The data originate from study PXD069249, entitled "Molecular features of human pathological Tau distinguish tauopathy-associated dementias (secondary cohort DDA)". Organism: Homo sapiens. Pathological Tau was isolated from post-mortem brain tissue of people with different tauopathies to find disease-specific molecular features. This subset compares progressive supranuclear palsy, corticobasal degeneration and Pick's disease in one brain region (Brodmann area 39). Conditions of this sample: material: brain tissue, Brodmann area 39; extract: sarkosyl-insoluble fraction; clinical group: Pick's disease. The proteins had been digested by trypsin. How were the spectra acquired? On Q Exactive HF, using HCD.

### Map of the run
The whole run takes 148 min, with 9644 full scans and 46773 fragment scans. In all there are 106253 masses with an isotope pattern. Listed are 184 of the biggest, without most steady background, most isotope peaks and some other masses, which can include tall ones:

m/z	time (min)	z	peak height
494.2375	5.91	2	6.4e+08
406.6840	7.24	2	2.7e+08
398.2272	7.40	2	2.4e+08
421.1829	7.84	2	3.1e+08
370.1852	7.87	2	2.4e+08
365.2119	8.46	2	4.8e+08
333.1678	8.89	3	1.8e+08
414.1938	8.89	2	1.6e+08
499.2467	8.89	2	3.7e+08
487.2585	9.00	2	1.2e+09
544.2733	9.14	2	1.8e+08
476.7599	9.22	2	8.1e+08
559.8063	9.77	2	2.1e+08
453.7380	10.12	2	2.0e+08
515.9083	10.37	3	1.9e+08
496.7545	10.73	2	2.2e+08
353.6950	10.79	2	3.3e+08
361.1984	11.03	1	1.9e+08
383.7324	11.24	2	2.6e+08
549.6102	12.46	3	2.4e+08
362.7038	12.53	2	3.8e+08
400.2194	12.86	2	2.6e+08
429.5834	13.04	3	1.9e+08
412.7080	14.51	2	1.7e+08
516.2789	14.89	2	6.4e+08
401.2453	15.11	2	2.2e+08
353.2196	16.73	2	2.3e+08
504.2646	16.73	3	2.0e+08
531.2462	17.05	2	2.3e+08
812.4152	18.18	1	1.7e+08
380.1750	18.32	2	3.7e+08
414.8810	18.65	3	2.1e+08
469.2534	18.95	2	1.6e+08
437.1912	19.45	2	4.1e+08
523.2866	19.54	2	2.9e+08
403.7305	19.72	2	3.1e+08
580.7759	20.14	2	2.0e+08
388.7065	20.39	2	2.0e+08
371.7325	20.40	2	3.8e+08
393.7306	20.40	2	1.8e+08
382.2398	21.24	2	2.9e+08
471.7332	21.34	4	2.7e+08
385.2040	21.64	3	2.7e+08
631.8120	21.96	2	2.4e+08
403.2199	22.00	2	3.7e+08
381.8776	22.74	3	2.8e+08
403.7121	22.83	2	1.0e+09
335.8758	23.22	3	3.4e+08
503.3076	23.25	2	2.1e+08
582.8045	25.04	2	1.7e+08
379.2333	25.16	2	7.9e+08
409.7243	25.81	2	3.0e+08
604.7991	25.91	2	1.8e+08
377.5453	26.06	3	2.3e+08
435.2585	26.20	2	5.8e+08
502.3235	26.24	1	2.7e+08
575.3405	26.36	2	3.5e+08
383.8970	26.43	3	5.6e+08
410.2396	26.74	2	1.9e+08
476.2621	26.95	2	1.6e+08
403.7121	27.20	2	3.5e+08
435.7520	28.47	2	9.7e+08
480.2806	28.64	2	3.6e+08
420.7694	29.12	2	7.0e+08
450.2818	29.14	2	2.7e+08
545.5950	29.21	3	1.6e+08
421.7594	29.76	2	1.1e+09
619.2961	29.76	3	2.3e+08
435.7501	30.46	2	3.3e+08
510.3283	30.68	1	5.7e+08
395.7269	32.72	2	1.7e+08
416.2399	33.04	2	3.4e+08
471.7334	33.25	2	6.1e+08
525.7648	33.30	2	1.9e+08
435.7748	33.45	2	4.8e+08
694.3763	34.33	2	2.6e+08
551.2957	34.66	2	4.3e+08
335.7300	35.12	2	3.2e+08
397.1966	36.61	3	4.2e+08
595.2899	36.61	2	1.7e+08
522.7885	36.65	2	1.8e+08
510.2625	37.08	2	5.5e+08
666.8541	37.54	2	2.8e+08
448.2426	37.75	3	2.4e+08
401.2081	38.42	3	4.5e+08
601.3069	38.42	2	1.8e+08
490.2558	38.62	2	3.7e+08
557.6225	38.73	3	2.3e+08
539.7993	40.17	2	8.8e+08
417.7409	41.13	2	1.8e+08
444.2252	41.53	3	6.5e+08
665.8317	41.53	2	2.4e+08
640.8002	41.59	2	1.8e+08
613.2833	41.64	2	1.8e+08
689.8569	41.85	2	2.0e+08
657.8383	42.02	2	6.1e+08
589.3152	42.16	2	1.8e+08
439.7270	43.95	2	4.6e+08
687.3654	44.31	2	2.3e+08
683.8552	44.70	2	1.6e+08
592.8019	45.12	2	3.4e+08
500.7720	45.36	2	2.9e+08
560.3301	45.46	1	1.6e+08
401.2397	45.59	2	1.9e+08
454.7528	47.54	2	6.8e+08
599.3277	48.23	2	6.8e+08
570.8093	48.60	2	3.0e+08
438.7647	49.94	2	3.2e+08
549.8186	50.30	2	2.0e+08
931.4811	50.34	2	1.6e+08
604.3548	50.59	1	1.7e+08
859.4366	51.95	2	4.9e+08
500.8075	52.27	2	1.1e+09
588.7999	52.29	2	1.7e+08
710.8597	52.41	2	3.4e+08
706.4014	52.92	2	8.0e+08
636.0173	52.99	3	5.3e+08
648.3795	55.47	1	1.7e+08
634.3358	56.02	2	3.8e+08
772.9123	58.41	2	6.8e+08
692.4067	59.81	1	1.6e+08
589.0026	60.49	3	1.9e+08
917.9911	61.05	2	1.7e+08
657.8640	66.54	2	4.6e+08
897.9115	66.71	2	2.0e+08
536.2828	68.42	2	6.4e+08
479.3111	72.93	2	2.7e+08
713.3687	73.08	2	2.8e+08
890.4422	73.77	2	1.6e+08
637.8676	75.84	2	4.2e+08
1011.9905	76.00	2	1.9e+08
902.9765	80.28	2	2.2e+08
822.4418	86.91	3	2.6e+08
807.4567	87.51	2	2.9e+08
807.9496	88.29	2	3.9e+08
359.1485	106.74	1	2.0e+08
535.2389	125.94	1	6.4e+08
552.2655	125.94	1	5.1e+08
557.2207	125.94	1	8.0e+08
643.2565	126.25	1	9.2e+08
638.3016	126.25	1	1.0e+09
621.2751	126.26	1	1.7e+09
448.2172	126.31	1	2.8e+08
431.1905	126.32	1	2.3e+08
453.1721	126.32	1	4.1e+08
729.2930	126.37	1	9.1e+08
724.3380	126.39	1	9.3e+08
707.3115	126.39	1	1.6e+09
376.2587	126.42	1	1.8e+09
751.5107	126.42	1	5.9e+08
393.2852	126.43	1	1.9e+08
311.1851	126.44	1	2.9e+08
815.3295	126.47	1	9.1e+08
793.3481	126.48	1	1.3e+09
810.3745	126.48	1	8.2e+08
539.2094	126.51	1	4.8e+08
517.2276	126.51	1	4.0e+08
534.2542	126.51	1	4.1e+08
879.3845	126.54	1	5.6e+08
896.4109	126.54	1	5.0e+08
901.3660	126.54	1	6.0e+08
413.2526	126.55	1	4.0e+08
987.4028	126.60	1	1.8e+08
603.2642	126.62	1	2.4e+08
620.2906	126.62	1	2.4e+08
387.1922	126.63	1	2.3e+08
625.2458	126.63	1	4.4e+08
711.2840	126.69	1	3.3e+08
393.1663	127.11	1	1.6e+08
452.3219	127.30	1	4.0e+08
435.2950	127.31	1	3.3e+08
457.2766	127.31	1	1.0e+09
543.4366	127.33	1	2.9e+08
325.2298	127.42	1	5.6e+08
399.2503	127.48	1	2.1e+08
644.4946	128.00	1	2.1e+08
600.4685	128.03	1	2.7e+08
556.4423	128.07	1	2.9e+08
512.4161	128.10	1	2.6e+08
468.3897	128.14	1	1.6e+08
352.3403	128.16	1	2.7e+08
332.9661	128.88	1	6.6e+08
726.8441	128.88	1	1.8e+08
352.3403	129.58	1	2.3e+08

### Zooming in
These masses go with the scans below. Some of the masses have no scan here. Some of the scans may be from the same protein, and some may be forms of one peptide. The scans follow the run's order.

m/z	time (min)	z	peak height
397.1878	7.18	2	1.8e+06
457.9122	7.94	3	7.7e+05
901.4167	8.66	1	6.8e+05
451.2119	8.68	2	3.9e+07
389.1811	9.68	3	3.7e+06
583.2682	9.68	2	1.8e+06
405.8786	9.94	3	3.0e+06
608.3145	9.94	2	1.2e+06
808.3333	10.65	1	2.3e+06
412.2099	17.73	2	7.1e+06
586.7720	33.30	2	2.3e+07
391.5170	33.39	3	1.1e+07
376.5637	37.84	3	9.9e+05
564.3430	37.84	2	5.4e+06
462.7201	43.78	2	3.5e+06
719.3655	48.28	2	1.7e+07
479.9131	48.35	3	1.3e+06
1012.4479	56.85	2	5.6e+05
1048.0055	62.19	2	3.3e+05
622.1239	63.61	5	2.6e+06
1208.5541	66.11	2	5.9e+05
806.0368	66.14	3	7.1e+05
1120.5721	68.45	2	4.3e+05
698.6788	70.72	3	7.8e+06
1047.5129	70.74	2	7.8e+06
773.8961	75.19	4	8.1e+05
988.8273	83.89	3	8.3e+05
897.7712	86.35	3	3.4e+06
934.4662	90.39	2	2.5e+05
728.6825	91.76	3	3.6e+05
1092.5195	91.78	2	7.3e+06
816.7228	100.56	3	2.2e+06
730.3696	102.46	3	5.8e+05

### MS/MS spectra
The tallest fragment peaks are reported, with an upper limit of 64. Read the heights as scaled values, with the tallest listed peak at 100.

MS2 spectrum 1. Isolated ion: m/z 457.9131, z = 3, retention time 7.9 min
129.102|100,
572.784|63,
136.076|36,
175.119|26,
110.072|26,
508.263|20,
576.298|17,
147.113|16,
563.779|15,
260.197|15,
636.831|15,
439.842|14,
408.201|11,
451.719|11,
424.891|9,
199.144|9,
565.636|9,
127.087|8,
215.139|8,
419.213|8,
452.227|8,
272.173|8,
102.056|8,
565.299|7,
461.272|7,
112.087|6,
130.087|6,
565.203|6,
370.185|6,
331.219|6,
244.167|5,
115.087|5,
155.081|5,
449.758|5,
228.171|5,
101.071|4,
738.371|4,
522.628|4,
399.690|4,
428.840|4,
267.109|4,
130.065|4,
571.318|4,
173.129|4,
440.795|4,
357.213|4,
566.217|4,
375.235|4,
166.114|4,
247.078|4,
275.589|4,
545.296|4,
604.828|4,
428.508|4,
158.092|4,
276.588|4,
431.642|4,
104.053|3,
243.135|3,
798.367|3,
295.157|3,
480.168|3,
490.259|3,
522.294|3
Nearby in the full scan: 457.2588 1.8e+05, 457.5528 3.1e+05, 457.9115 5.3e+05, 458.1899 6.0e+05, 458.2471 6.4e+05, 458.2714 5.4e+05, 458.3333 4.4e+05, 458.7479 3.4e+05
Proposed peptides:
1) VKELSPEEERR	99%
Protein: Glycogenin-2 (GYG2, O15488)
Ion assignments: {"E immonium": 102.06, "R-NH3 immonium": 112.09, "y1-NH3": 158.09, "y2^2": 166.11, "y1": 175.12, "b2": 228.17, "y4^2": 295.16, "y2": 331.22, "b3": 357.21, "y6-NH3^2": 399.69, "y6^2": 408.20, "y10^3": 424.89, "y7^2": 451.72, "y8^2": 508.26, "y9-H2O^2": 563.78, "y9^2": 572.78, "y10^2": 636.83, "y6-NH3": 798.37}

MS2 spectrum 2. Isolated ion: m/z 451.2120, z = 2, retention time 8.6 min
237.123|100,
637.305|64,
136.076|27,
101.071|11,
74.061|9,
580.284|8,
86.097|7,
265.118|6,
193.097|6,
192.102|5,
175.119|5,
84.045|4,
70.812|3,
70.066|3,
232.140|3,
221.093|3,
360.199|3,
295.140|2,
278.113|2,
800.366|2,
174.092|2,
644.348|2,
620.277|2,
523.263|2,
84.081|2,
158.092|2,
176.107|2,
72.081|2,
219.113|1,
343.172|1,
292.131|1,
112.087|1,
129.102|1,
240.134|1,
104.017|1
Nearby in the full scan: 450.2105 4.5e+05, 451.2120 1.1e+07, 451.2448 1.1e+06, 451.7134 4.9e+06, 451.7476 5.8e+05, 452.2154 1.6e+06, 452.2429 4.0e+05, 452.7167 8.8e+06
Proposed peptides:
1) TYGGYQGR	99%
Protein: Hyaluronan and proteoglycan link protein 1 (HAPLN1, P10915)
Ion assignments: {"a1": 74.06, "Q-NH3 immonium": 84.05, "Q immonium": 101.07, "R-NH3 immonium": 112.09, "Y immonium": 136.08, "y1-NH3": 158.09, "y1": 175.12, "int. YG-CO": 193.10, "int. YG": 221.09, "y2": 232.14, "a2": 237.12, "b2": 265.12, "int. YGG": 278.11, "int. YQ": 292.13, "y3-NH3": 343.17, "y3": 360.20, "y4": 523.26, "y5": 580.28, "y6-NH3": 620.28, "y6": 637.31, "y7": 800.37}

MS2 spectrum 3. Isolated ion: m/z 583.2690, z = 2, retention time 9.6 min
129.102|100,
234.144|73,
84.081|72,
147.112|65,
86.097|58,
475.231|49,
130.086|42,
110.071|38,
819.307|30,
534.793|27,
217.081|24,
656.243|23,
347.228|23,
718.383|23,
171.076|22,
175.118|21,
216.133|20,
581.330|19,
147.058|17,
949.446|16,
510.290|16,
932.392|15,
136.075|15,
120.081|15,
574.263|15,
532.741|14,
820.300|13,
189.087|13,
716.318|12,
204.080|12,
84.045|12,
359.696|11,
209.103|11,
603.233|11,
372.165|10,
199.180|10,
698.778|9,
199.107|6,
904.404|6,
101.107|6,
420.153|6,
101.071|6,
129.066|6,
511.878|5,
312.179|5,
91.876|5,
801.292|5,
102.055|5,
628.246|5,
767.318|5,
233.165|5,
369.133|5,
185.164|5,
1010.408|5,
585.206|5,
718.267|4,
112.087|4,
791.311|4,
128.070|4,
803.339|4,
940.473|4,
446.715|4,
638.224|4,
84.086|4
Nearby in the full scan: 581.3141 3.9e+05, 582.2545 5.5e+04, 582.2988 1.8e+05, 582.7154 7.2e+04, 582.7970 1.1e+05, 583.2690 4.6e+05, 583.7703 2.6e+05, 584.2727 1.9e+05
Proposed peptides:
1) TDGC[+71.0371]HAYLSK	99%
Protein: Adenylyl cyclase-associated protein 1 (CAP1, Q01518)
Ion assignments: {"K-NH3 immonium": 84.08, "L/I immonium": 86.10, "K immonium": 101.11, "H immonium": 110.07, "y1-H2O": 129.10, "y1-NH3": 130.09, "Y immonium": 136.08, "y1": 147.11, "a2": 189.09, "int. HA": 209.10, "y2-H2O": 216.13, "b2": 217.08, "y2": 234.14, "y3": 347.23, "y6^2": 359.70, "int. GC[+71.0371]H": 369.13, "int. HAY": 372.17, "y7^2": 446.72, "y8^2": 475.23, "y4": 510.29, "y9^2": 532.74, "prec-H2O^2": 574.26, "y5": 581.33, "b5": 585.21, "a6": 628.25, "b6": 656.24, "y6": 718.38, "a7": 791.31, "b7-H2O": 801.29, "b7": 819.31, "b8": 932.39, "y8": 949.45}

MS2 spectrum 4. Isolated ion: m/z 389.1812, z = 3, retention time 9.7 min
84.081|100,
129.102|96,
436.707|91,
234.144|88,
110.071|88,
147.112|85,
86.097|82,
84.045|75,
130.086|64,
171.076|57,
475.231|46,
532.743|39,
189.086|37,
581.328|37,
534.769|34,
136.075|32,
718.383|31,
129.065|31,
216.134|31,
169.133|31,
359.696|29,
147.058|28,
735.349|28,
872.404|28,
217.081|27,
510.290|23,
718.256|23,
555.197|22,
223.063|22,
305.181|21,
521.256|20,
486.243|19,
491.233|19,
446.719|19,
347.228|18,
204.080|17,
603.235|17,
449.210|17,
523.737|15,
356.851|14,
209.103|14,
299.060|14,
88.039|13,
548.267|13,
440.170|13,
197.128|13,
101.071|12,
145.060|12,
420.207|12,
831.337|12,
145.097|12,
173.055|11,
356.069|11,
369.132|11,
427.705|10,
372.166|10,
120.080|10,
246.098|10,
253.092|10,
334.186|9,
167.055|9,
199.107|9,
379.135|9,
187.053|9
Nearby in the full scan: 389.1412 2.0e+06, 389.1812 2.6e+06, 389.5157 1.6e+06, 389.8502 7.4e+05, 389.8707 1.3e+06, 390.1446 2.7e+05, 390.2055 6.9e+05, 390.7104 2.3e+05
The same neutral mass as scan 3, in a different charge state and at about the same time. Shared peaks include scan 3's y3, y4, y5, y6, y6^2, y7^2, y8^2 and y9^2.
Proposed peptides:
1) TDGC[+71.0371]HAYLSK	99%
Protein: Adenylyl cyclase-associated protein 1 (CAP1, Q01518)
Ion assignments: {"K-NH3 immonium": 84.08, "L/I immonium": 86.10, "D immonium": 88.04, "H immonium": 110.07, "y1-H2O": 129.10, "y1-NH3": 130.09, "Y immonium": 136.08, "int. DG-CO": 145.06, "y1": 147.11, "int. DG": 173.06, "a2": 189.09, "int. HA": 209.10, "y2-H2O": 216.13, "b2": 217.08, "y2": 234.14, "y3": 347.23, "y6^2": 359.70, "int. GC[+71.0371]H": 369.13, "int. HAY": 372.17, "int. GC[+71.0371]HA": 440.17, "y7^2": 446.72, "y8^2": 475.23, "y4": 510.29, "y9-H2O^2": 523.74, "y9^2": 532.74, "y5": 581.33, "y6": 718.38}
Likely also present: VPVHDVTDASK/3 at m/z 389.87, with b2 197.13, y3 305.18, y4 420.21, y5 521.26, y7 735.35, y8 872.40

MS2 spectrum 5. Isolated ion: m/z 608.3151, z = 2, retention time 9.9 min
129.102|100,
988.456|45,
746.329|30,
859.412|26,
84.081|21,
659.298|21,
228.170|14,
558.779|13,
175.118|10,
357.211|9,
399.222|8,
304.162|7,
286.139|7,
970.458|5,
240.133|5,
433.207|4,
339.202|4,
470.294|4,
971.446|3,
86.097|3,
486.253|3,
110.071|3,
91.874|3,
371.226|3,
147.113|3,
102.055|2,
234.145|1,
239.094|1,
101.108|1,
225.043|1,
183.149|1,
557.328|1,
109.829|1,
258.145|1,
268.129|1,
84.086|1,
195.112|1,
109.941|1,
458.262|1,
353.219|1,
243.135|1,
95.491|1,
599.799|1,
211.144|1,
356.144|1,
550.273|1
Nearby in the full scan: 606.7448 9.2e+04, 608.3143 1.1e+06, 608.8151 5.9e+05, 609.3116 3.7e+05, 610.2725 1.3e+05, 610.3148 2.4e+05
Against scan 1, this peptide measures about 156.10 Da lighter. Recurring here: that scan's b2, b3 and y1. Shifted by that mass, divided by the ion's charge: scan 1's y10^2 to 558.78 (y9^2 here).
Proposed peptides:
1) VKELSPEEER	99%
Protein: Glycogenin-2 (GYG2, O15488)
Ion assignments: {"K-NH3 immonium": 84.08, "L/I immonium": 86.10, "K immonium": 101.11, "E immonium": 102.06, "y1": 175.12, "b2-NH3": 211.14, "b2": 228.17, "int. KE-H2O": 240.13, "int. EL": 243.14, "int. KE": 258.15, "y2": 304.16, "b3-H2O": 339.20, "int. KEL-H2O": 353.22, "int. PEE": 356.14, "b3": 357.21, "int. KEL": 371.23, "y3": 433.21, "int. KELS": 458.26, "b4": 470.29, "b5": 557.33, "y9^2": 558.78, "prec-NH3^2": 599.80, "y5": 659.30, "y6": 746.33, "y7": 859.41, "y8": 988.46}

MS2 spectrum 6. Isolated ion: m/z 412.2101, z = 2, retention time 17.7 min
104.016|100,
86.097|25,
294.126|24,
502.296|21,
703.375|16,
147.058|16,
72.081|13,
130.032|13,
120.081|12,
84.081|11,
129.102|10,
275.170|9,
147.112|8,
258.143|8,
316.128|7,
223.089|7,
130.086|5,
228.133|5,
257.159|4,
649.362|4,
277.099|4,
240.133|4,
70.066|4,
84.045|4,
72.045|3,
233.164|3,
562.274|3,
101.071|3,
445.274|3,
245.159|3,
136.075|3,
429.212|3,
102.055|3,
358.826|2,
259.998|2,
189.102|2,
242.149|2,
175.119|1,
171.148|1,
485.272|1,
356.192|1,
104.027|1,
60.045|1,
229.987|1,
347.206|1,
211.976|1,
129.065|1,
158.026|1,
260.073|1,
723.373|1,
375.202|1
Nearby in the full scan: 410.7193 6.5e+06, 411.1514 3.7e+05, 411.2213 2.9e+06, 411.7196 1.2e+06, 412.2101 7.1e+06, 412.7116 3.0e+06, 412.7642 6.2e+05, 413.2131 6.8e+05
Proposed peptides:
1) C[+71.0371]FGGLQK	99%
Protein: S-formylglutathione hydrolase (ESD, P10768)
Ion assignments: {"Q-NH3 immonium": 84.05, "K-NH3 immonium": 84.08, "L/I immonium": 86.10, "Q immonium": 101.07, "F immonium": 120.08, "y1-H2O": 129.10, "y1-NH3": 130.09, "a1": 147.06, "y1": 147.11, "int. GGL": 228.13, "y2-H2O": 257.16, "y2-NH3": 258.14, "y2": 275.17, "a2": 294.13, "int. GGLQ": 356.19, "int. FGGL": 375.20, "y4": 445.27, "y5-NH3": 485.27, "y5": 502.30, "y6": 649.36}

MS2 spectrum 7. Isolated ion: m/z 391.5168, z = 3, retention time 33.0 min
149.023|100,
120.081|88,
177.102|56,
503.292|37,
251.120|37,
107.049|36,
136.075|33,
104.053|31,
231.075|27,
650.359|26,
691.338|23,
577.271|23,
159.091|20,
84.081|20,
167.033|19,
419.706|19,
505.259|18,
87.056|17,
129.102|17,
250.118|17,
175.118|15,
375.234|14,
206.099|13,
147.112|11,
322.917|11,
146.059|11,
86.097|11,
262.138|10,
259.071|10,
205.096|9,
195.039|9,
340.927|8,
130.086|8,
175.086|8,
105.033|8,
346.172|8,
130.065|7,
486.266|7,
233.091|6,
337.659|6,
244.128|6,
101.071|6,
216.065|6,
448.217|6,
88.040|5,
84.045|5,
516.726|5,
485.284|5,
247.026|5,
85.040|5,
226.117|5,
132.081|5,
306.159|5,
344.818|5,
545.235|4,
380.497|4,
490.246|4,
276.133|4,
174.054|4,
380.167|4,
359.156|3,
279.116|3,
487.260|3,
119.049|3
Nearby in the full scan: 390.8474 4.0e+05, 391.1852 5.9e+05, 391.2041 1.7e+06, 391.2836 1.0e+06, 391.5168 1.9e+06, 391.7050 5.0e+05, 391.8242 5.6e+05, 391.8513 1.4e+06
Proposed peptides:
1) NYGFWDKDK	99%
Protein: Hyaluronan and proteoglycan link protein 1 (HAPLN1, P10915)
Ion assignments: {"K-NH3 immonium": 84.08, "a1": 87.06, "D immonium": 88.04, "F immonium": 120.08, "y1-H2O": 129.10, "y1-NH3": 130.09, "Y immonium": 136.08, "y1": 147.11, "W immonium": 159.09, "y2-H2O": 244.13, "a2": 250.12, "y2": 262.14, "y5-NH3^2": 337.66, "y5^2": 346.17, "int. DKD": 359.16, "y6^2": 419.71, "y7^2": 448.22, "y4": 505.26, "int. WDKD": 545.24, "int. FWDK": 577.27, "y5": 691.34}

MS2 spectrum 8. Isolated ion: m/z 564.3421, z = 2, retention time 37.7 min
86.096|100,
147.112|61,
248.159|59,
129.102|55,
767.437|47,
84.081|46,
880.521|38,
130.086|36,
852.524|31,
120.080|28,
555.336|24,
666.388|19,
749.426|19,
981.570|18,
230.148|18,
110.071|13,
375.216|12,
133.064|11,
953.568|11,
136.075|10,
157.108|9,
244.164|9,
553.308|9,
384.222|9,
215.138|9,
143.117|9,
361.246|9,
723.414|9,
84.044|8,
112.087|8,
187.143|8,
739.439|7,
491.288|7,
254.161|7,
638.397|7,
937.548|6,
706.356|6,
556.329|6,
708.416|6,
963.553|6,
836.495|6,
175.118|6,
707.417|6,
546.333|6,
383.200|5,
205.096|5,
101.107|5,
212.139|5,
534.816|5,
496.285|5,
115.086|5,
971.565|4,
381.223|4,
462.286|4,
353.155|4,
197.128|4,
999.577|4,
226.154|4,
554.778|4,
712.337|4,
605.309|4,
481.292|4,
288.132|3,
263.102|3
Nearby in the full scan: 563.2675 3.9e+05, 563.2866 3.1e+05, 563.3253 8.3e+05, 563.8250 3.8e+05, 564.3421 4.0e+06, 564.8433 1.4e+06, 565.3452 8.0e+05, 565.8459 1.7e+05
Proposed peptides:
1) RPELGLTLTK	99%
Protein: Glycogenin-2 (GYG2, O15488)
Ion assignments: {"E-H2O immonium": 84.04, "K-NH3 immonium": 84.08, "L/I immonium": 86.10, "K immonium": 101.11, "R-NH3 immonium": 112.09, "y1-H2O": 129.10, "y1-NH3": 130.09, "y1": 147.11, "int. LT-CO": 187.14, "int. LT-H2O": 197.13, "int. LT": 215.14, "y2-H2O": 230.15, "y2": 248.16, "b2": 254.16, "y3": 361.25, "b7-H2O^2": 375.22, "b3": 383.20, "b7^2": 384.22, "y4": 462.29, "b9^2": 491.29, "b4": 496.29, "b5": 553.31, "prec-H2O^2": 555.34, "a6": 638.40, "b6": 666.39, "a7": 739.44, "b7-H2O": 749.43, "b7": 767.44, "a8": 852.52, "b8": 880.52, "y9-H2O": 953.57, "b9-H2O": 963.55, "y9": 971.57, "b9": 981.57}

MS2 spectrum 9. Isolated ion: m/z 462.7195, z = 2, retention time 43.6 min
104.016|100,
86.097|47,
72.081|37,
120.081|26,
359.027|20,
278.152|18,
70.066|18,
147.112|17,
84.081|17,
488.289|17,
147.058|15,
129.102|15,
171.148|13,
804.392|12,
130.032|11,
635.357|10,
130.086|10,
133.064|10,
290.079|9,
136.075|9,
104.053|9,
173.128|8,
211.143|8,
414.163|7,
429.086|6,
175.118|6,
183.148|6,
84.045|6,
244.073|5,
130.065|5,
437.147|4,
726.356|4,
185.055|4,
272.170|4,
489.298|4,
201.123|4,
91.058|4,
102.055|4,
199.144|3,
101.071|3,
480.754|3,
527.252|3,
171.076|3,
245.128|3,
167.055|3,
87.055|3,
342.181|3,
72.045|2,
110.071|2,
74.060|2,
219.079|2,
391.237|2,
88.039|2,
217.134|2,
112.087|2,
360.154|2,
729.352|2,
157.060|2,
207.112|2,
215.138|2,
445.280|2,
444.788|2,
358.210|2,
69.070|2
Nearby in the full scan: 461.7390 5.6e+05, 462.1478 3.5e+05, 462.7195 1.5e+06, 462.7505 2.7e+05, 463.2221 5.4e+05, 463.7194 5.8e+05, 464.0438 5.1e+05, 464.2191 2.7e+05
Proposed peptides:
1) C[+71.0371]DFPIMK	99%
Protein: Lactoylglutathione lyase (GLO1, Q04760)
Ion assignments: {"P immonium": 70.07, "K-NH3 immonium": 84.08, "L/I immonium": 86.10, "D immonium": 88.04, "M immonium": 104.05, "F immonium": 120.08, "y1-H2O": 129.10, "y1-NH3": 130.09, "a1": 147.06, "y1": 147.11, "y2": 278.15, "b2": 290.08, "int. PIM": 342.18, "int. FPI": 358.21, "int. DFP": 360.15, "y3": 391.24, "b3": 437.15, "y4": 488.29, "y5": 635.36}

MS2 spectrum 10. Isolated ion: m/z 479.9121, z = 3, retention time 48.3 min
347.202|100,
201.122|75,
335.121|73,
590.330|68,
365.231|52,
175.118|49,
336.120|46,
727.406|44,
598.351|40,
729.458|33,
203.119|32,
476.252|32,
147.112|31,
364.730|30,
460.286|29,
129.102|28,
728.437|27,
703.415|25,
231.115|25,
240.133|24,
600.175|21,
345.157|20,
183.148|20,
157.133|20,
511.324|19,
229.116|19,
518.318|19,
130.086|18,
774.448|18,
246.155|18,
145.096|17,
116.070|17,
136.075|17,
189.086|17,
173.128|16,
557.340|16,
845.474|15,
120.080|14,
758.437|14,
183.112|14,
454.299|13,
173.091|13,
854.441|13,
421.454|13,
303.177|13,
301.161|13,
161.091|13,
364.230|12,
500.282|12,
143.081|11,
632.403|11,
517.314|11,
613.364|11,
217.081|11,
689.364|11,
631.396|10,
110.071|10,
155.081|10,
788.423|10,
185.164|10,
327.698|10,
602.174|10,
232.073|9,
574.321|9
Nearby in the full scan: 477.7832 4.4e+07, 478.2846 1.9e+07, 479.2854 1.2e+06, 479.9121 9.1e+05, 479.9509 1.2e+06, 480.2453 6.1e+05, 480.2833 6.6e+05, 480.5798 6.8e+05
Proposed peptides:
1) STSESTAALGC[+71.0371]LVK	90%
Protein: Immunoglobulin heavy constant gamma 2 (IGHG2, P01859) (or a close relative)
Ion assignments: {"y1-H2O": 129.10, "y1-NH3": 130.09, "y1": 147.11, "a2": 161.09, "b2": 189.09, "y5": 590.33, "y6": 703.42, "y7": 774.45}
Likely also present: LRETLNISGPPLK/3 at m/z 479.95, with y4 454.30, b4 500.28, y5 511.32, y6 598.35, b5 613.36, b6 727.41

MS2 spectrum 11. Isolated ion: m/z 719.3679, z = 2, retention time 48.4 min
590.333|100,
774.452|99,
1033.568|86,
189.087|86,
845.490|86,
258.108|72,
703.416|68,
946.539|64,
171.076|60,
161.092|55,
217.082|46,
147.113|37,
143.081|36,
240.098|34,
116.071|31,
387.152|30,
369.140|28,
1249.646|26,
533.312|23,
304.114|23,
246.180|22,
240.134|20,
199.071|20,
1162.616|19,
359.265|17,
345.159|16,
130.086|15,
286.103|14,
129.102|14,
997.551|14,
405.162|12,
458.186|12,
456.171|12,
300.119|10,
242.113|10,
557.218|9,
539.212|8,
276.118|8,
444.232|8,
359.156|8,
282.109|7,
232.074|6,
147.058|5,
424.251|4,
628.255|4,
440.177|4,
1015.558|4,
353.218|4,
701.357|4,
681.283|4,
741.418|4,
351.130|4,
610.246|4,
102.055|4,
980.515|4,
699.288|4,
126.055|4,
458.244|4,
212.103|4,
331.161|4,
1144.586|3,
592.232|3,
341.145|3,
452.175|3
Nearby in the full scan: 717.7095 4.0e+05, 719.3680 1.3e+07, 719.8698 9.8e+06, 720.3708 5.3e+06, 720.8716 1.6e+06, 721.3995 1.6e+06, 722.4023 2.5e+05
Same neutral mass as scan 10, at another charge and at about the same time. Recurring here: that scan's b2, y1, y5, y6 and y7.
Proposed peptides:
1) STSESTAALGC[+71.0371]LVK	99%
Protein: Immunoglobulin heavy constant gamma 2 (IGHG2, P01859) (or a close relative)
Ion assignments: {"E immonium": 102.06, "y1-H2O": 129.10, "y1-NH3": 130.09, "int. AA": 143.08, "y1": 147.11, "a2": 161.09, "b2-H2O": 171.08, "b2": 189.09, "int. SE-H2O": 199.07, "int. SE": 217.08, "int. GC[+71.0371]": 232.07, "y2": 246.18, "b3-H2O": 258.11, "b3": 276.12, "int. SES-H2O": 286.10, "int. SES": 304.11, "int. STAA": 331.16, "int. LGC[+71.0371]": 345.16, "y3": 359.27, "b4-H2O": 387.15, "b4": 405.16, "int. LGC[+71.0371]L": 458.24, "y4": 533.31, "y5": 590.33, "y6": 703.42, "y7": 774.45, "y8": 845.49, "y9": 946.54, "y10-H2O": 1015.56, "y10": 1033.57, "y11": 1162.62, "y12": 1249.65}

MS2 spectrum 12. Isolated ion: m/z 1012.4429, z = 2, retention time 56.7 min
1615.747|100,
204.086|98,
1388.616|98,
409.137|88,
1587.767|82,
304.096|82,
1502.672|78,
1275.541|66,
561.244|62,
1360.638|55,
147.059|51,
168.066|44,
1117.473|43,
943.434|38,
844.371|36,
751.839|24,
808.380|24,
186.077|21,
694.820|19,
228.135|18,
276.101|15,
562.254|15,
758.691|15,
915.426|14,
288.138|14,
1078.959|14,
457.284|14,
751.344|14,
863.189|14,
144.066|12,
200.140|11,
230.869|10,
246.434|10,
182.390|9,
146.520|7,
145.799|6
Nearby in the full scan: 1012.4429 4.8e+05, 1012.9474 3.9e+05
Proposed peptides:
1) GEMSRPGEVC[+71.0371]SALNLC[+71.0371]ES	90%
Protein: Prosaposin (PSAP, P07602)
Ion assignments: {"int. LN-CO": 200.14, "int. LN": 228.14, "int. C[+71.0371]E-CO": 276.10, "int. LC[+71.0371]": 288.14, "int. C[+71.0371]E": 304.10, "y3": 409.14, "b5": 561.24, "b13^2": 694.82, "b14^2": 751.84, "b15^2": 808.38, "b8": 844.37, "b9": 943.43, "b10": 1117.47, "b12": 1275.54, "a13": 1360.64, "b13": 1388.62, "b14": 1502.67, "a15": 1587.77, "b15": 1615.75}

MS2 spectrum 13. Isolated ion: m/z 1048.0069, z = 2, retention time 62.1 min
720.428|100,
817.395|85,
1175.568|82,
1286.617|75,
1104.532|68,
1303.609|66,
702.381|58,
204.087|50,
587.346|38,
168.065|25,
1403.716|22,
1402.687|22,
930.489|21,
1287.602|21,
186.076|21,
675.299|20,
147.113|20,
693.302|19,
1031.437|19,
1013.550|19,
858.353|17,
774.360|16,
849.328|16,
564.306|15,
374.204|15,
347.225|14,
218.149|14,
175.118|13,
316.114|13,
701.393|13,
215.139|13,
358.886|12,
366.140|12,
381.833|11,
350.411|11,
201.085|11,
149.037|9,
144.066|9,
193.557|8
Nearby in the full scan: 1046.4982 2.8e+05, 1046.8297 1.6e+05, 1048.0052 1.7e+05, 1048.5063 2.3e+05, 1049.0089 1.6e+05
Proposed peptides:
1) LTYDEAVQAC[+71.0371]LN[+0.9840]DGAQIAK	99%
Protein: Hyaluronan and proteoglycan link protein 1 (HAPLN1, P10915)
Ion assignments: {"y1": 147.11, "int. EA": 201.09, "b2": 215.14, "y2": 218.15, "int. DEA": 316.11, "y6": 587.35, "b6-H2O": 675.30, "b6": 693.30, "y7": 702.38, "b7-H2O": 774.36, "y8": 817.40, "y9": 930.49, "y10": 1104.53, "y11": 1175.57, "y12-NH3": 1286.62, "y12": 1303.61, "y13": 1402.69}

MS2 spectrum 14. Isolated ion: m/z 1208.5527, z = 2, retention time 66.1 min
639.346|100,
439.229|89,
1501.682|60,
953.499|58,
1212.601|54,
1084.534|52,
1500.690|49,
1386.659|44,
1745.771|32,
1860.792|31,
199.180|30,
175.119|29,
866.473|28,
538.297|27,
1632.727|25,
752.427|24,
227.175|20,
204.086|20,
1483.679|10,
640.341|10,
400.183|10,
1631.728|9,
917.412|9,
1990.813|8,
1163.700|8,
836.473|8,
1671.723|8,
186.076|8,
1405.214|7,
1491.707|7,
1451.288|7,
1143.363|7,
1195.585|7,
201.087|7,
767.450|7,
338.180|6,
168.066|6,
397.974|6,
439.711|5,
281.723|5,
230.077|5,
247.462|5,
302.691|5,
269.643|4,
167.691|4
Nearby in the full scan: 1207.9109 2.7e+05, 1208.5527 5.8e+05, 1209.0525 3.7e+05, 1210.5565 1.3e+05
Proposed peptides:
1) LIEAEDNMNC[+71.0371]QMSNITVTYR	99%
Protein: Small nuclear ribonucleoprotein Sm D3 (SNRPD3, P62318)
Ion assignments: {"y1": 175.12, "a2": 199.18, "int. EA": 201.09, "b2": 227.18, "int. DN": 230.08, "y2": 338.18, "y3": 439.23, "y4": 538.30, "y5": 639.35, "y6": 752.43, "y7": 866.47, "y8": 953.50, "y9": 1084.53, "y10-NH3": 1195.59, "y10": 1212.60, "y11": 1386.66, "y12-NH3": 1483.68, "y12": 1500.69, "y12 M+1": 1501.68, "y13": 1631.73, "y14": 1745.77, "y15": 1860.79}

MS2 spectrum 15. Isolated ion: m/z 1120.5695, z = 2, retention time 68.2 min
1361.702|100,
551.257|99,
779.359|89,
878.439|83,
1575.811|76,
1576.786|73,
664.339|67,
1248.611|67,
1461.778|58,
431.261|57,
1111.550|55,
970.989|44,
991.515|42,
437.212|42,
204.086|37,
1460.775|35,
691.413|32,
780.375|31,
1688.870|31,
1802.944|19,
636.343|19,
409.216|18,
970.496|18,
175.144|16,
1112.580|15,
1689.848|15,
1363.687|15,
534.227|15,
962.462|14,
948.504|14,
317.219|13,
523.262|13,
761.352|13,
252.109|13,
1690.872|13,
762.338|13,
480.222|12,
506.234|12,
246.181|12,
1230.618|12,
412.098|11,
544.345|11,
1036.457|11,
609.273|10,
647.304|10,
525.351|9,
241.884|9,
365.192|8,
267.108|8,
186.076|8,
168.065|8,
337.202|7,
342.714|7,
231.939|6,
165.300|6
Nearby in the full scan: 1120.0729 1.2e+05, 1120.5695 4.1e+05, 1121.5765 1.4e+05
Proposed peptides:
1) WHLGVGPEGAFLPPHQGFHR as its M+1 isotope	35%
2) GLAYLRDAWGILMDM[+15.9949]RWR as its M+1 isotope	20%
3) other	45%
The evidence is split between these peptides.
Protein: Arylsulfatase A (ARSA, P15289), if the peptide is right
Ion assignments for the first candidate: {"y7": 878.44, "prec-NH3^2": 1111.55, "b13": 1361.70, "y12": 1363.69, "y17": 1802.94}

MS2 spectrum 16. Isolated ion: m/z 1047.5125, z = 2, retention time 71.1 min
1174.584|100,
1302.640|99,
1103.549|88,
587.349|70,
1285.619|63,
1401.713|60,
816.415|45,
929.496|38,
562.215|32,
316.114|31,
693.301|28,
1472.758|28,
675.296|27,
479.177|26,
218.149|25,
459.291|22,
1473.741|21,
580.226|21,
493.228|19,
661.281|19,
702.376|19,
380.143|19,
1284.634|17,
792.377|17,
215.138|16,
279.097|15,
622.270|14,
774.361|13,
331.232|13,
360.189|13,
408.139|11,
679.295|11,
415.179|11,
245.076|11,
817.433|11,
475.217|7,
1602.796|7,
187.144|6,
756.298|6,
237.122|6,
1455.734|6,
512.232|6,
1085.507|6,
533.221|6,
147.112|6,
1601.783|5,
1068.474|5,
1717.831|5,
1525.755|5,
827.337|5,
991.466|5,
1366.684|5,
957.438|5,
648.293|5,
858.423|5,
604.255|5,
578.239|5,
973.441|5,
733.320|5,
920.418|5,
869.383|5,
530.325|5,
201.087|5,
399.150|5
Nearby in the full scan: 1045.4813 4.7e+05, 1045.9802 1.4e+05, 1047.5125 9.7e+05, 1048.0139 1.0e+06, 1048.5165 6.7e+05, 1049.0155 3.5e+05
Against scan 13, this peptide measures about 0.99 Da lighter. Recurring here: scan 13's b2, b6, y1, y2, y6 and y7. Moved by the same mass: scan 13's y8 to 816.42, y9 to 929.50, y10 to 1103.55, y11 to 1174.58, y12 to 1302.64.
Proposed peptides:
1) LTYDEAVQAC[+71.0371]LNDGAQIAK	99%
Protein: Hyaluronan and proteoglycan link protein 1 (HAPLN1, P10915)
Ion assignments: {"y1": 147.11, "a2": 187.14, "int. EA": 201.09, "b2": 215.14, "y2": 218.15, "int. DE": 245.08, "int. YD": 279.10, "int. DEA": 316.11, "y3": 331.23, "b3-H2O": 360.19, "int. TYD": 380.14, "int. YDE": 408.14, "int. DEAV": 415.18, "y4": 459.29, "b4-H2O": 475.22, "int. YDEA": 479.18, "b4": 493.23, "y5": 530.33, "y6": 587.35, "b5-H2O": 604.26, "b5": 622.27, "b6-H2O": 675.30, "b6": 693.30, "y7": 702.38, "b7-H2O": 774.36, "b7": 792.38, "y8": 816.42, "y9": 929.50, "b9": 991.47, "y10": 1103.55, "y11": 1174.58, "y12-H2O": 1284.63, "y12-NH3": 1285.62, "y12": 1302.64, "y13": 1401.71, "y14-NH3": 1455.73, "y14": 1472.76, "y15": 1601.78, "y15 M+1": 1602.80}

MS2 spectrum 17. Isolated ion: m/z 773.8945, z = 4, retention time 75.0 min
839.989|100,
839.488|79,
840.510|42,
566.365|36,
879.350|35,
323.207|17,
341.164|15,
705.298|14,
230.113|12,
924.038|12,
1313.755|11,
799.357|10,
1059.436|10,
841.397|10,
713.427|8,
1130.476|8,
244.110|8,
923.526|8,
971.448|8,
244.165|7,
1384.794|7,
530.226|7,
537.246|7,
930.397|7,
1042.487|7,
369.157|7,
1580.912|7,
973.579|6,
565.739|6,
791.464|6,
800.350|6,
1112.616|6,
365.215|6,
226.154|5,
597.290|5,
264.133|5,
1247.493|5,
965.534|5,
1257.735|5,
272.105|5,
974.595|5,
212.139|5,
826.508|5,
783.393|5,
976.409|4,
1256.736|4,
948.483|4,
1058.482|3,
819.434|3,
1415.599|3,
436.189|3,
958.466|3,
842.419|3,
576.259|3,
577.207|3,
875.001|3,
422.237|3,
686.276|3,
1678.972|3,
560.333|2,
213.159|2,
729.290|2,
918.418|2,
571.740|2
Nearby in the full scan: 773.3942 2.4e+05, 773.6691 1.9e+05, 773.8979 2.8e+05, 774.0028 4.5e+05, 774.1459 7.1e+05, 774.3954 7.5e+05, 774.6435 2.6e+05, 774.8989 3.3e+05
Proposed peptides:
1) KC[+71.0371]C[+71.0371]VEC[+71.0371]PPC[+71.0371]PAPPVAGPSVFLFPPKPK	99%
Protein: Immunoglobulin heavy constant gamma 2 (IGHG2, P01859)
Ion assignments: {"y2-H2O": 226.15, "y2": 244.17, "int. PPK": 323.21, "int. APPV": 365.22, "int. C[+71.0371]PP": 369.16, "int. PPVAG": 422.24, "int. PPC[+71.0371]PA": 537.25, "y5": 566.37, "b4": 576.26, "int. C[+71.0371]C[+71.0371]VE": 577.21, "b5": 705.30, "y6": 713.43, "y7": 826.51, "y16^2": 839.49, "y16^2 M+1": 839.99, "y17^2": 875.00, "b6": 879.35, "y18^2": 923.53, "y8": 973.58, "b7": 976.41, "b9": 1247.49, "y11": 1256.74, "y11 M+1": 1257.74, "y12": 1313.76, "y13": 1384.79, "b11": 1415.60, "y15": 1580.91}

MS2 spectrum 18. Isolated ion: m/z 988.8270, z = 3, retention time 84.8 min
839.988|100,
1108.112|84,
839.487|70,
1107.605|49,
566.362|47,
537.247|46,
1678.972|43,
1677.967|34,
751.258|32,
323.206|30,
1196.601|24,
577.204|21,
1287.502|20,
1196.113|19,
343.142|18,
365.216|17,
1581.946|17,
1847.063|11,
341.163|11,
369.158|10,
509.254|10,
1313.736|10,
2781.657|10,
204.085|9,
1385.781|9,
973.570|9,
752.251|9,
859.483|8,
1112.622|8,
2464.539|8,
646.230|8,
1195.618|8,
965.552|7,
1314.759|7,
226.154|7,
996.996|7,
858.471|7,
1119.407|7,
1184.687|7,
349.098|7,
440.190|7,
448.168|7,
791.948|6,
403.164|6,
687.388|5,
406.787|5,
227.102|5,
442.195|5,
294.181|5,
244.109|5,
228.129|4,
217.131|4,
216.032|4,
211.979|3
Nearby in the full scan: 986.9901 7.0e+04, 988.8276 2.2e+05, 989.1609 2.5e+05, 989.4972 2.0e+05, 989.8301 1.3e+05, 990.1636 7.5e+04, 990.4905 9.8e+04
Compared with scan 17, the neutral mass is about 128.09 Da lighter. The peaks in common include that scan's y5, y8, y12 and y16^2. Shifted by that mass: scan 17's b4 to 448.17 (b3 here), b5 to 577.20 (b4 here), b6 to 751.26 (b5 here), b9 to 1119.41 (b8 here), b11 to 1287.50 (b10 here).
Proposed peptides:
1) C[+71.0371]C[+71.0371]VEC[+71.0371]PPC[+71.0371]PAPPVAGPSVFLFPPKPK	90%
Protein: Immunoglobulin heavy constant gamma 2 (IGHG2, P01859)
Ion assignments: {"y2-H2O": 226.15, "int. PPV": 294.18, "int. PPK": 323.21, "int. C[+71.0371]PA": 343.14, "b2": 349.10, "int. APPV": 365.22, "int. C[+71.0371]PP": 369.16, "int. C[+71.0371]VE": 403.16, "b3": 448.17, "int. PPC[+71.0371]PA": 537.25, "y5": 566.36, "b4": 577.20, "b5": 751.26, "y16^2": 839.49, "y16^2 M+1": 839.99, "y8": 973.57, "y21^2": 1107.61, "y21^2 M+1": 1108.11, "b8": 1119.41, "b10": 1287.50, "y12": 1313.74, "y16": 1677.97, "y16 M+1": 1678.97}

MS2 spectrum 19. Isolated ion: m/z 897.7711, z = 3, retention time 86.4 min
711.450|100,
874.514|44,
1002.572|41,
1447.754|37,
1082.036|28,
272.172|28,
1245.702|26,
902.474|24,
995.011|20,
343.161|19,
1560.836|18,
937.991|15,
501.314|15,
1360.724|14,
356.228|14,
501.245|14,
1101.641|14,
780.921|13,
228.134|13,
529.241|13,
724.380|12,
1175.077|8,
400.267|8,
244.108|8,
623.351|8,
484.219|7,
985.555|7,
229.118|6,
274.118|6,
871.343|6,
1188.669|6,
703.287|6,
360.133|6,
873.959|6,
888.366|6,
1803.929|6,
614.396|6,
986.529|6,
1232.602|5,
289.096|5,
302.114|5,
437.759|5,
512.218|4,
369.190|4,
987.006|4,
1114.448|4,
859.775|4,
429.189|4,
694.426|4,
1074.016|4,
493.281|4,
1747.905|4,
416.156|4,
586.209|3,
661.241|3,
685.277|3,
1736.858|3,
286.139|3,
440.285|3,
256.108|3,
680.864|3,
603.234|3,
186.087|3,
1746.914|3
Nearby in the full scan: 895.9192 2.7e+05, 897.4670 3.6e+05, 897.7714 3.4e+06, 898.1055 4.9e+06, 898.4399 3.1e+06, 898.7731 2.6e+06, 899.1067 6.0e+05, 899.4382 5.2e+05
Proposed peptides:
1) GGLDWC[+71.0371]NAGWLSDGSVQYPITKPR	99%
Protein: Hyaluronan and proteoglycan link protein 1 (HAPLN1, P10915)
Ion assignments: {"int. NA": 186.09, "b3": 228.13, "int. LD": 229.12, "int. GW": 244.11, "y2": 272.17, "int. DW-CO": 274.12, "int. GLD": 286.14, "int. C[+71.0371]N": 289.10, "int. DW": 302.11, "b4": 343.16, "y6^2": 356.23, "int. C[+71.0371]NA": 360.13, "y3": 400.27, "int. NAGW": 429.19, "y7^2": 437.76, "int. PITK": 440.29, "y8-NH3^2": 493.28, "a5": 501.25, "y4": 501.31, "b5": 529.24, "y5": 614.40, "y11^2": 623.35, "y12^2": 680.86, "b6-H2O": 685.28, "y6-NH3": 694.43, "b6": 703.29, "y6": 711.45, "y13^2": 724.38, "y14^2": 780.92, "b8-NH3": 871.34, "y15^2": 873.96, "y7": 874.51, "b8": 888.37, "y16^2": 902.47, "y17^2": 937.99, "y18^2": 995.01, "y8": 1002.57, "y19^2": 1082.04, "y9": 1101.64, "b10-NH3": 1114.45, "y20^2": 1175.08, "y10": 1188.67, "y11": 1245.70, "y12": 1360.72, "y13": 1447.75, "y14": 1560.84, "y15": 1746.91, "y15 M+1": 1747.91, "y16": 1803.93}

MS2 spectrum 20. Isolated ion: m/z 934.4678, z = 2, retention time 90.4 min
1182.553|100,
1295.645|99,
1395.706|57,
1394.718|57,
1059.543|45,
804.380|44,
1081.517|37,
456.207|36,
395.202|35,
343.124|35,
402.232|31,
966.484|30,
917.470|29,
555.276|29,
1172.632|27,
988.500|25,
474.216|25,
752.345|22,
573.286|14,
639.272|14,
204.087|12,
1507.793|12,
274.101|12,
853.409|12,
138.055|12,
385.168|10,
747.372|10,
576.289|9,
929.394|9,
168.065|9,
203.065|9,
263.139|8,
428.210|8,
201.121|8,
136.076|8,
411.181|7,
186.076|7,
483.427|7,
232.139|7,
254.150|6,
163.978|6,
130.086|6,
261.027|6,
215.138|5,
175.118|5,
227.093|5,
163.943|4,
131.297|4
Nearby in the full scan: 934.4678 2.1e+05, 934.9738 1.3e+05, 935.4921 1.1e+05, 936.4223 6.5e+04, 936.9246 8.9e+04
Proposed peptides:
1) SDASLVITDLTLEDYGR	99%
Protein: Hyaluronan and proteoglycan link protein 1 (HAPLN1, P10915)
Ion assignments: {"Y immonium": 136.08, "y1": 175.12, "int. SL": 201.12, "b2": 203.07, "int. IT": 215.14, "y2": 232.14, "b3": 274.10, "b4-H2O": 343.12, "y3": 395.20, "b5-H2O": 456.21, "b5": 474.22, "b6-H2O": 555.28, "b6": 573.29, "y5": 639.27, "y6": 752.35, "y7": 853.41, "y8": 966.48, "y9": 1081.52, "y10": 1182.55, "y11": 1295.65, "y12": 1394.72, "y13": 1507.79}

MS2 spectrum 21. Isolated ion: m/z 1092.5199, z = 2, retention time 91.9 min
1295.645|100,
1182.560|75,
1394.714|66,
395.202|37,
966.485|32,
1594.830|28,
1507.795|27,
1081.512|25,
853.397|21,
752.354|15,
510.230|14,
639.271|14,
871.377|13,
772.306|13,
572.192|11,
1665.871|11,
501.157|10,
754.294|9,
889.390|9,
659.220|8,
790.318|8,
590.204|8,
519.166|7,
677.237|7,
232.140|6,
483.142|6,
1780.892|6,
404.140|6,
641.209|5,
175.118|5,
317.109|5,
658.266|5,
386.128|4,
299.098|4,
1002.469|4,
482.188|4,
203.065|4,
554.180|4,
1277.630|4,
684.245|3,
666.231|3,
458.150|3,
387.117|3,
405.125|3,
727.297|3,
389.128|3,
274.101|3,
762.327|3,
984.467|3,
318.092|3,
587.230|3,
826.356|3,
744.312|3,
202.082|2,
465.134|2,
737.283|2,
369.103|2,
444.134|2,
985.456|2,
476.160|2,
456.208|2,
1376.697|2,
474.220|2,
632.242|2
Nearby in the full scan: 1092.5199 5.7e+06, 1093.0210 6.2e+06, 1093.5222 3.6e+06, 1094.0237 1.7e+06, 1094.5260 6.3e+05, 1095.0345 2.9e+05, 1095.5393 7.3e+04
Against scan 20, this peptide measures about 316.10 Da heavier. Shared peaks include scan 20's y6, y7, y8, y9, y10, y11, y12 and y13. Shifted by that mass: scan 20's b2 to 519.17 (b6 here), b3 to 590.20 (b7 here), b5 to 790.32 (b9 here), b6 to 889.39 (b10 here).
Proposed peptides:
1) GGSDSDASLVITDLTLEDYGR	99%
Protein: Hyaluronan and proteoglycan link protein 1 (HAPLN1, P10915)
Ion assignments: {"y1": 175.12, "b3": 202.08, "int. SD": 203.07, "y2": 232.14, "int. SDA": 274.10, "b4-H2O": 299.10, "b4": 317.11, "int. DSD": 318.09, "b5-H2O": 386.13, "int. DSDA": 389.13, "y3": 395.20, "b5": 404.14, "int. SDSD": 405.13, "b6-H2O": 501.16, "y4": 510.23, "b6": 519.17, "b7-H2O": 572.19, "b7": 590.20, "y5": 639.27, "b8-H2O": 659.22, "b8": 677.24, "y6": 752.35, "a9": 762.33, "b9-H2O": 772.31, "b9": 790.32, "y7": 853.40, "b10-H2O": 871.38, "b10": 889.39, "y8": 966.49, "b11-H2O": 984.47, "b11": 1002.47, "y9": 1081.51, "y10": 1182.56, "y11-H2O": 1277.63, "y11": 1295.65, "y12-H2O": 1376.70, "y12": 1394.71, "y13": 1507.80, "y14": 1594.83, "y15": 1665.87, "y16": 1780.89}

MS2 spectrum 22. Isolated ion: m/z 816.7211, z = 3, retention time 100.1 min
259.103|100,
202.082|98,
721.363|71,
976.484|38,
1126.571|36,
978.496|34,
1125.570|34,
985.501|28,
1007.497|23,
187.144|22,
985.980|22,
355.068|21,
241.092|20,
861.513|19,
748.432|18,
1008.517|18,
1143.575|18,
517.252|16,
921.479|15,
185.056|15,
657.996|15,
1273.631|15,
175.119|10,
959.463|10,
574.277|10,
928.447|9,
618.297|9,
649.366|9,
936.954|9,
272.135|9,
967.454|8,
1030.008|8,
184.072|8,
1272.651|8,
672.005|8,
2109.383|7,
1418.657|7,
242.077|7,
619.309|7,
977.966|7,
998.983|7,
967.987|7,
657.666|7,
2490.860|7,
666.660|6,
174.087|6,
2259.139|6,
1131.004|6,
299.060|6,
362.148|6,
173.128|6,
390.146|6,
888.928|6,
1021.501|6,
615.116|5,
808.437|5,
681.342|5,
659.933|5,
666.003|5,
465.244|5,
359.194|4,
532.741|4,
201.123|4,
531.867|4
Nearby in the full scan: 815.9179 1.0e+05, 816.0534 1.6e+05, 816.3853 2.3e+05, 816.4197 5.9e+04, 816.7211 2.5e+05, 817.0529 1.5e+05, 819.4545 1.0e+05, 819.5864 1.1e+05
Proposed peptides: unidentified

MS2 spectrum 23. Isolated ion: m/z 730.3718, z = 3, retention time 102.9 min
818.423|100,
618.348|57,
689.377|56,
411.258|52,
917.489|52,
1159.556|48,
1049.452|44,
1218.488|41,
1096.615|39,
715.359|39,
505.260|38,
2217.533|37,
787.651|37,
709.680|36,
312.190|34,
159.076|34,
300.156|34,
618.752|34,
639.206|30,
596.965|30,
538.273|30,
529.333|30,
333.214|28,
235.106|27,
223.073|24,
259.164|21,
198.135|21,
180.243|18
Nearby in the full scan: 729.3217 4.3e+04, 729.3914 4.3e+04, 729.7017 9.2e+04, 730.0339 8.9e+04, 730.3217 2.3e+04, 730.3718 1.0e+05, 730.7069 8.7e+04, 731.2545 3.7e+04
Proposed peptides:
1) TPLVPGFEC[+71.0371]SGIVEALGDSVK	90%
Protein: Synaptic vesicle membrane protein VAT-1 homolog-like (VAT1L, Q9HCJ6)
Ion assignments: {"int. VEA": 300.16, "b3": 312.19, "y3": 333.21, "b4": 411.26, "y5": 505.26, "y6": 618.35, "y7": 689.38, "y8": 818.42, "y9": 917.49}

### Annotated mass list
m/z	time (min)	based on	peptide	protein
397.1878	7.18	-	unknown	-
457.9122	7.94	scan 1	VKELSPEEERR	GYG2
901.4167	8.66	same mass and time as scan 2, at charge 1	TYGGYQGR	HAPLN1
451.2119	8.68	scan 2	TYGGYQGR	HAPLN1
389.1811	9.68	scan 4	TDGC[+71.0371]HAYLSK	CAP1
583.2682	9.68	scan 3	TDGC[+71.0371]HAYLSK	CAP1
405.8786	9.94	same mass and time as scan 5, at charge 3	VKELSPEEER	GYG2
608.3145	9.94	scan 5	VKELSPEEER	GYG2
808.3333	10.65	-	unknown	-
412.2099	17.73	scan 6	C[+71.0371]FGGLQK	ESD
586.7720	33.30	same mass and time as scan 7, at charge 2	NYGFWDKDK	HAPLN1
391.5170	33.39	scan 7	NYGFWDKDK	HAPLN1
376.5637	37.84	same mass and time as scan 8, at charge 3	RPELGLTLTK	GYG2
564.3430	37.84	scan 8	RPELGLTLTK	GYG2
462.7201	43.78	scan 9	C[+71.0371]DFPIMK	GLO1
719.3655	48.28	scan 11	STSESTAALGC[+71.0371]LVK	IGHG2 (or a close relative)
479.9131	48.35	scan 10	STSESTAALGC[+71.0371]LVK	IGHG2 (or a close relative)
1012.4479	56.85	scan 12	GEMSRPGEVC[+71.0371]SALNLC[+71.0371]ES	PSAP
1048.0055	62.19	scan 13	LTYDEAVQAC[+71.0371]LN[+0.9840]DGAQIAK	HAPLN1
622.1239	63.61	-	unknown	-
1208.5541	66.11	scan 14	LIEAEDNMNC[+71.0371]QMSNITVTYR	SNRPD3
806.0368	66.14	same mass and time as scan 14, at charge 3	LIEAEDNMNC[+71.0371]QMSNITVTYR	SNRPD3
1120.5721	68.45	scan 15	WHLGVGPEGAFLPPHQGFHR as its M+1 isotope (only a guess)	ARSA, if the peptide is right
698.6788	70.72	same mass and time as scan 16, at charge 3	LTYDEAVQAC[+71.0371]LNDGAQIAK	HAPLN1
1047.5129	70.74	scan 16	LTYDEAVQAC[+71.0371]LNDGAQIAK	HAPLN1
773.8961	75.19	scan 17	KC[+71.0371]C[+71.0371]VEC[+71.0371]PPC[+71.0371]PAPPVAGPSVFLFPPKPK	IGHG2
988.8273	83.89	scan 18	C[+71.0371]C[+71.0371]VEC[+71.0371]PPC[+71.0371]PAPPVAGPSVFLFPPKPK	IGHG2
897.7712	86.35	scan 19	GGLDWC[+71.0371]NAGWLSDGSVQYPITKPR	HAPLN1
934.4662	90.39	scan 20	SDASLVITDLTLEDYGR	HAPLN1
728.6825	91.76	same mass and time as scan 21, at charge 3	GGSDSDASLVITDLTLEDYGR	HAPLN1
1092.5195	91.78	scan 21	GGSDSDASLVITDLTLEDYGR	HAPLN1
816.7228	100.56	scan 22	unknown	-
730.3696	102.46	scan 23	TPLVPGFEC[+71.0371]SGIVEALGDSVK	VAT1L

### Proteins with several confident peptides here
- Scans 1, 5 and 8: 3 peptides of Glycogenin-2 (GYG2, O15488). These scans cover residues 110-119 and 464-474 of its 501 residues.
- Scans 2, 7, 13, 16, 19, 20 and 21: 6 peptides of Hyaluronan and proteoglycan link protein 1 (HAPLN1, P10915). These scans cover residues 104-111, 116-136, 200-223, 237-245 and 270-288 of its 354 residues.
- Scans 10, 11, 17 and 18: 3 peptides of Immunoglobulin heavy constant gamma 2 (IGHG2, P01859). These scans cover residues 17-30 and 101-127 of its 395 residues. 1 of the peptides could also come from a close relative.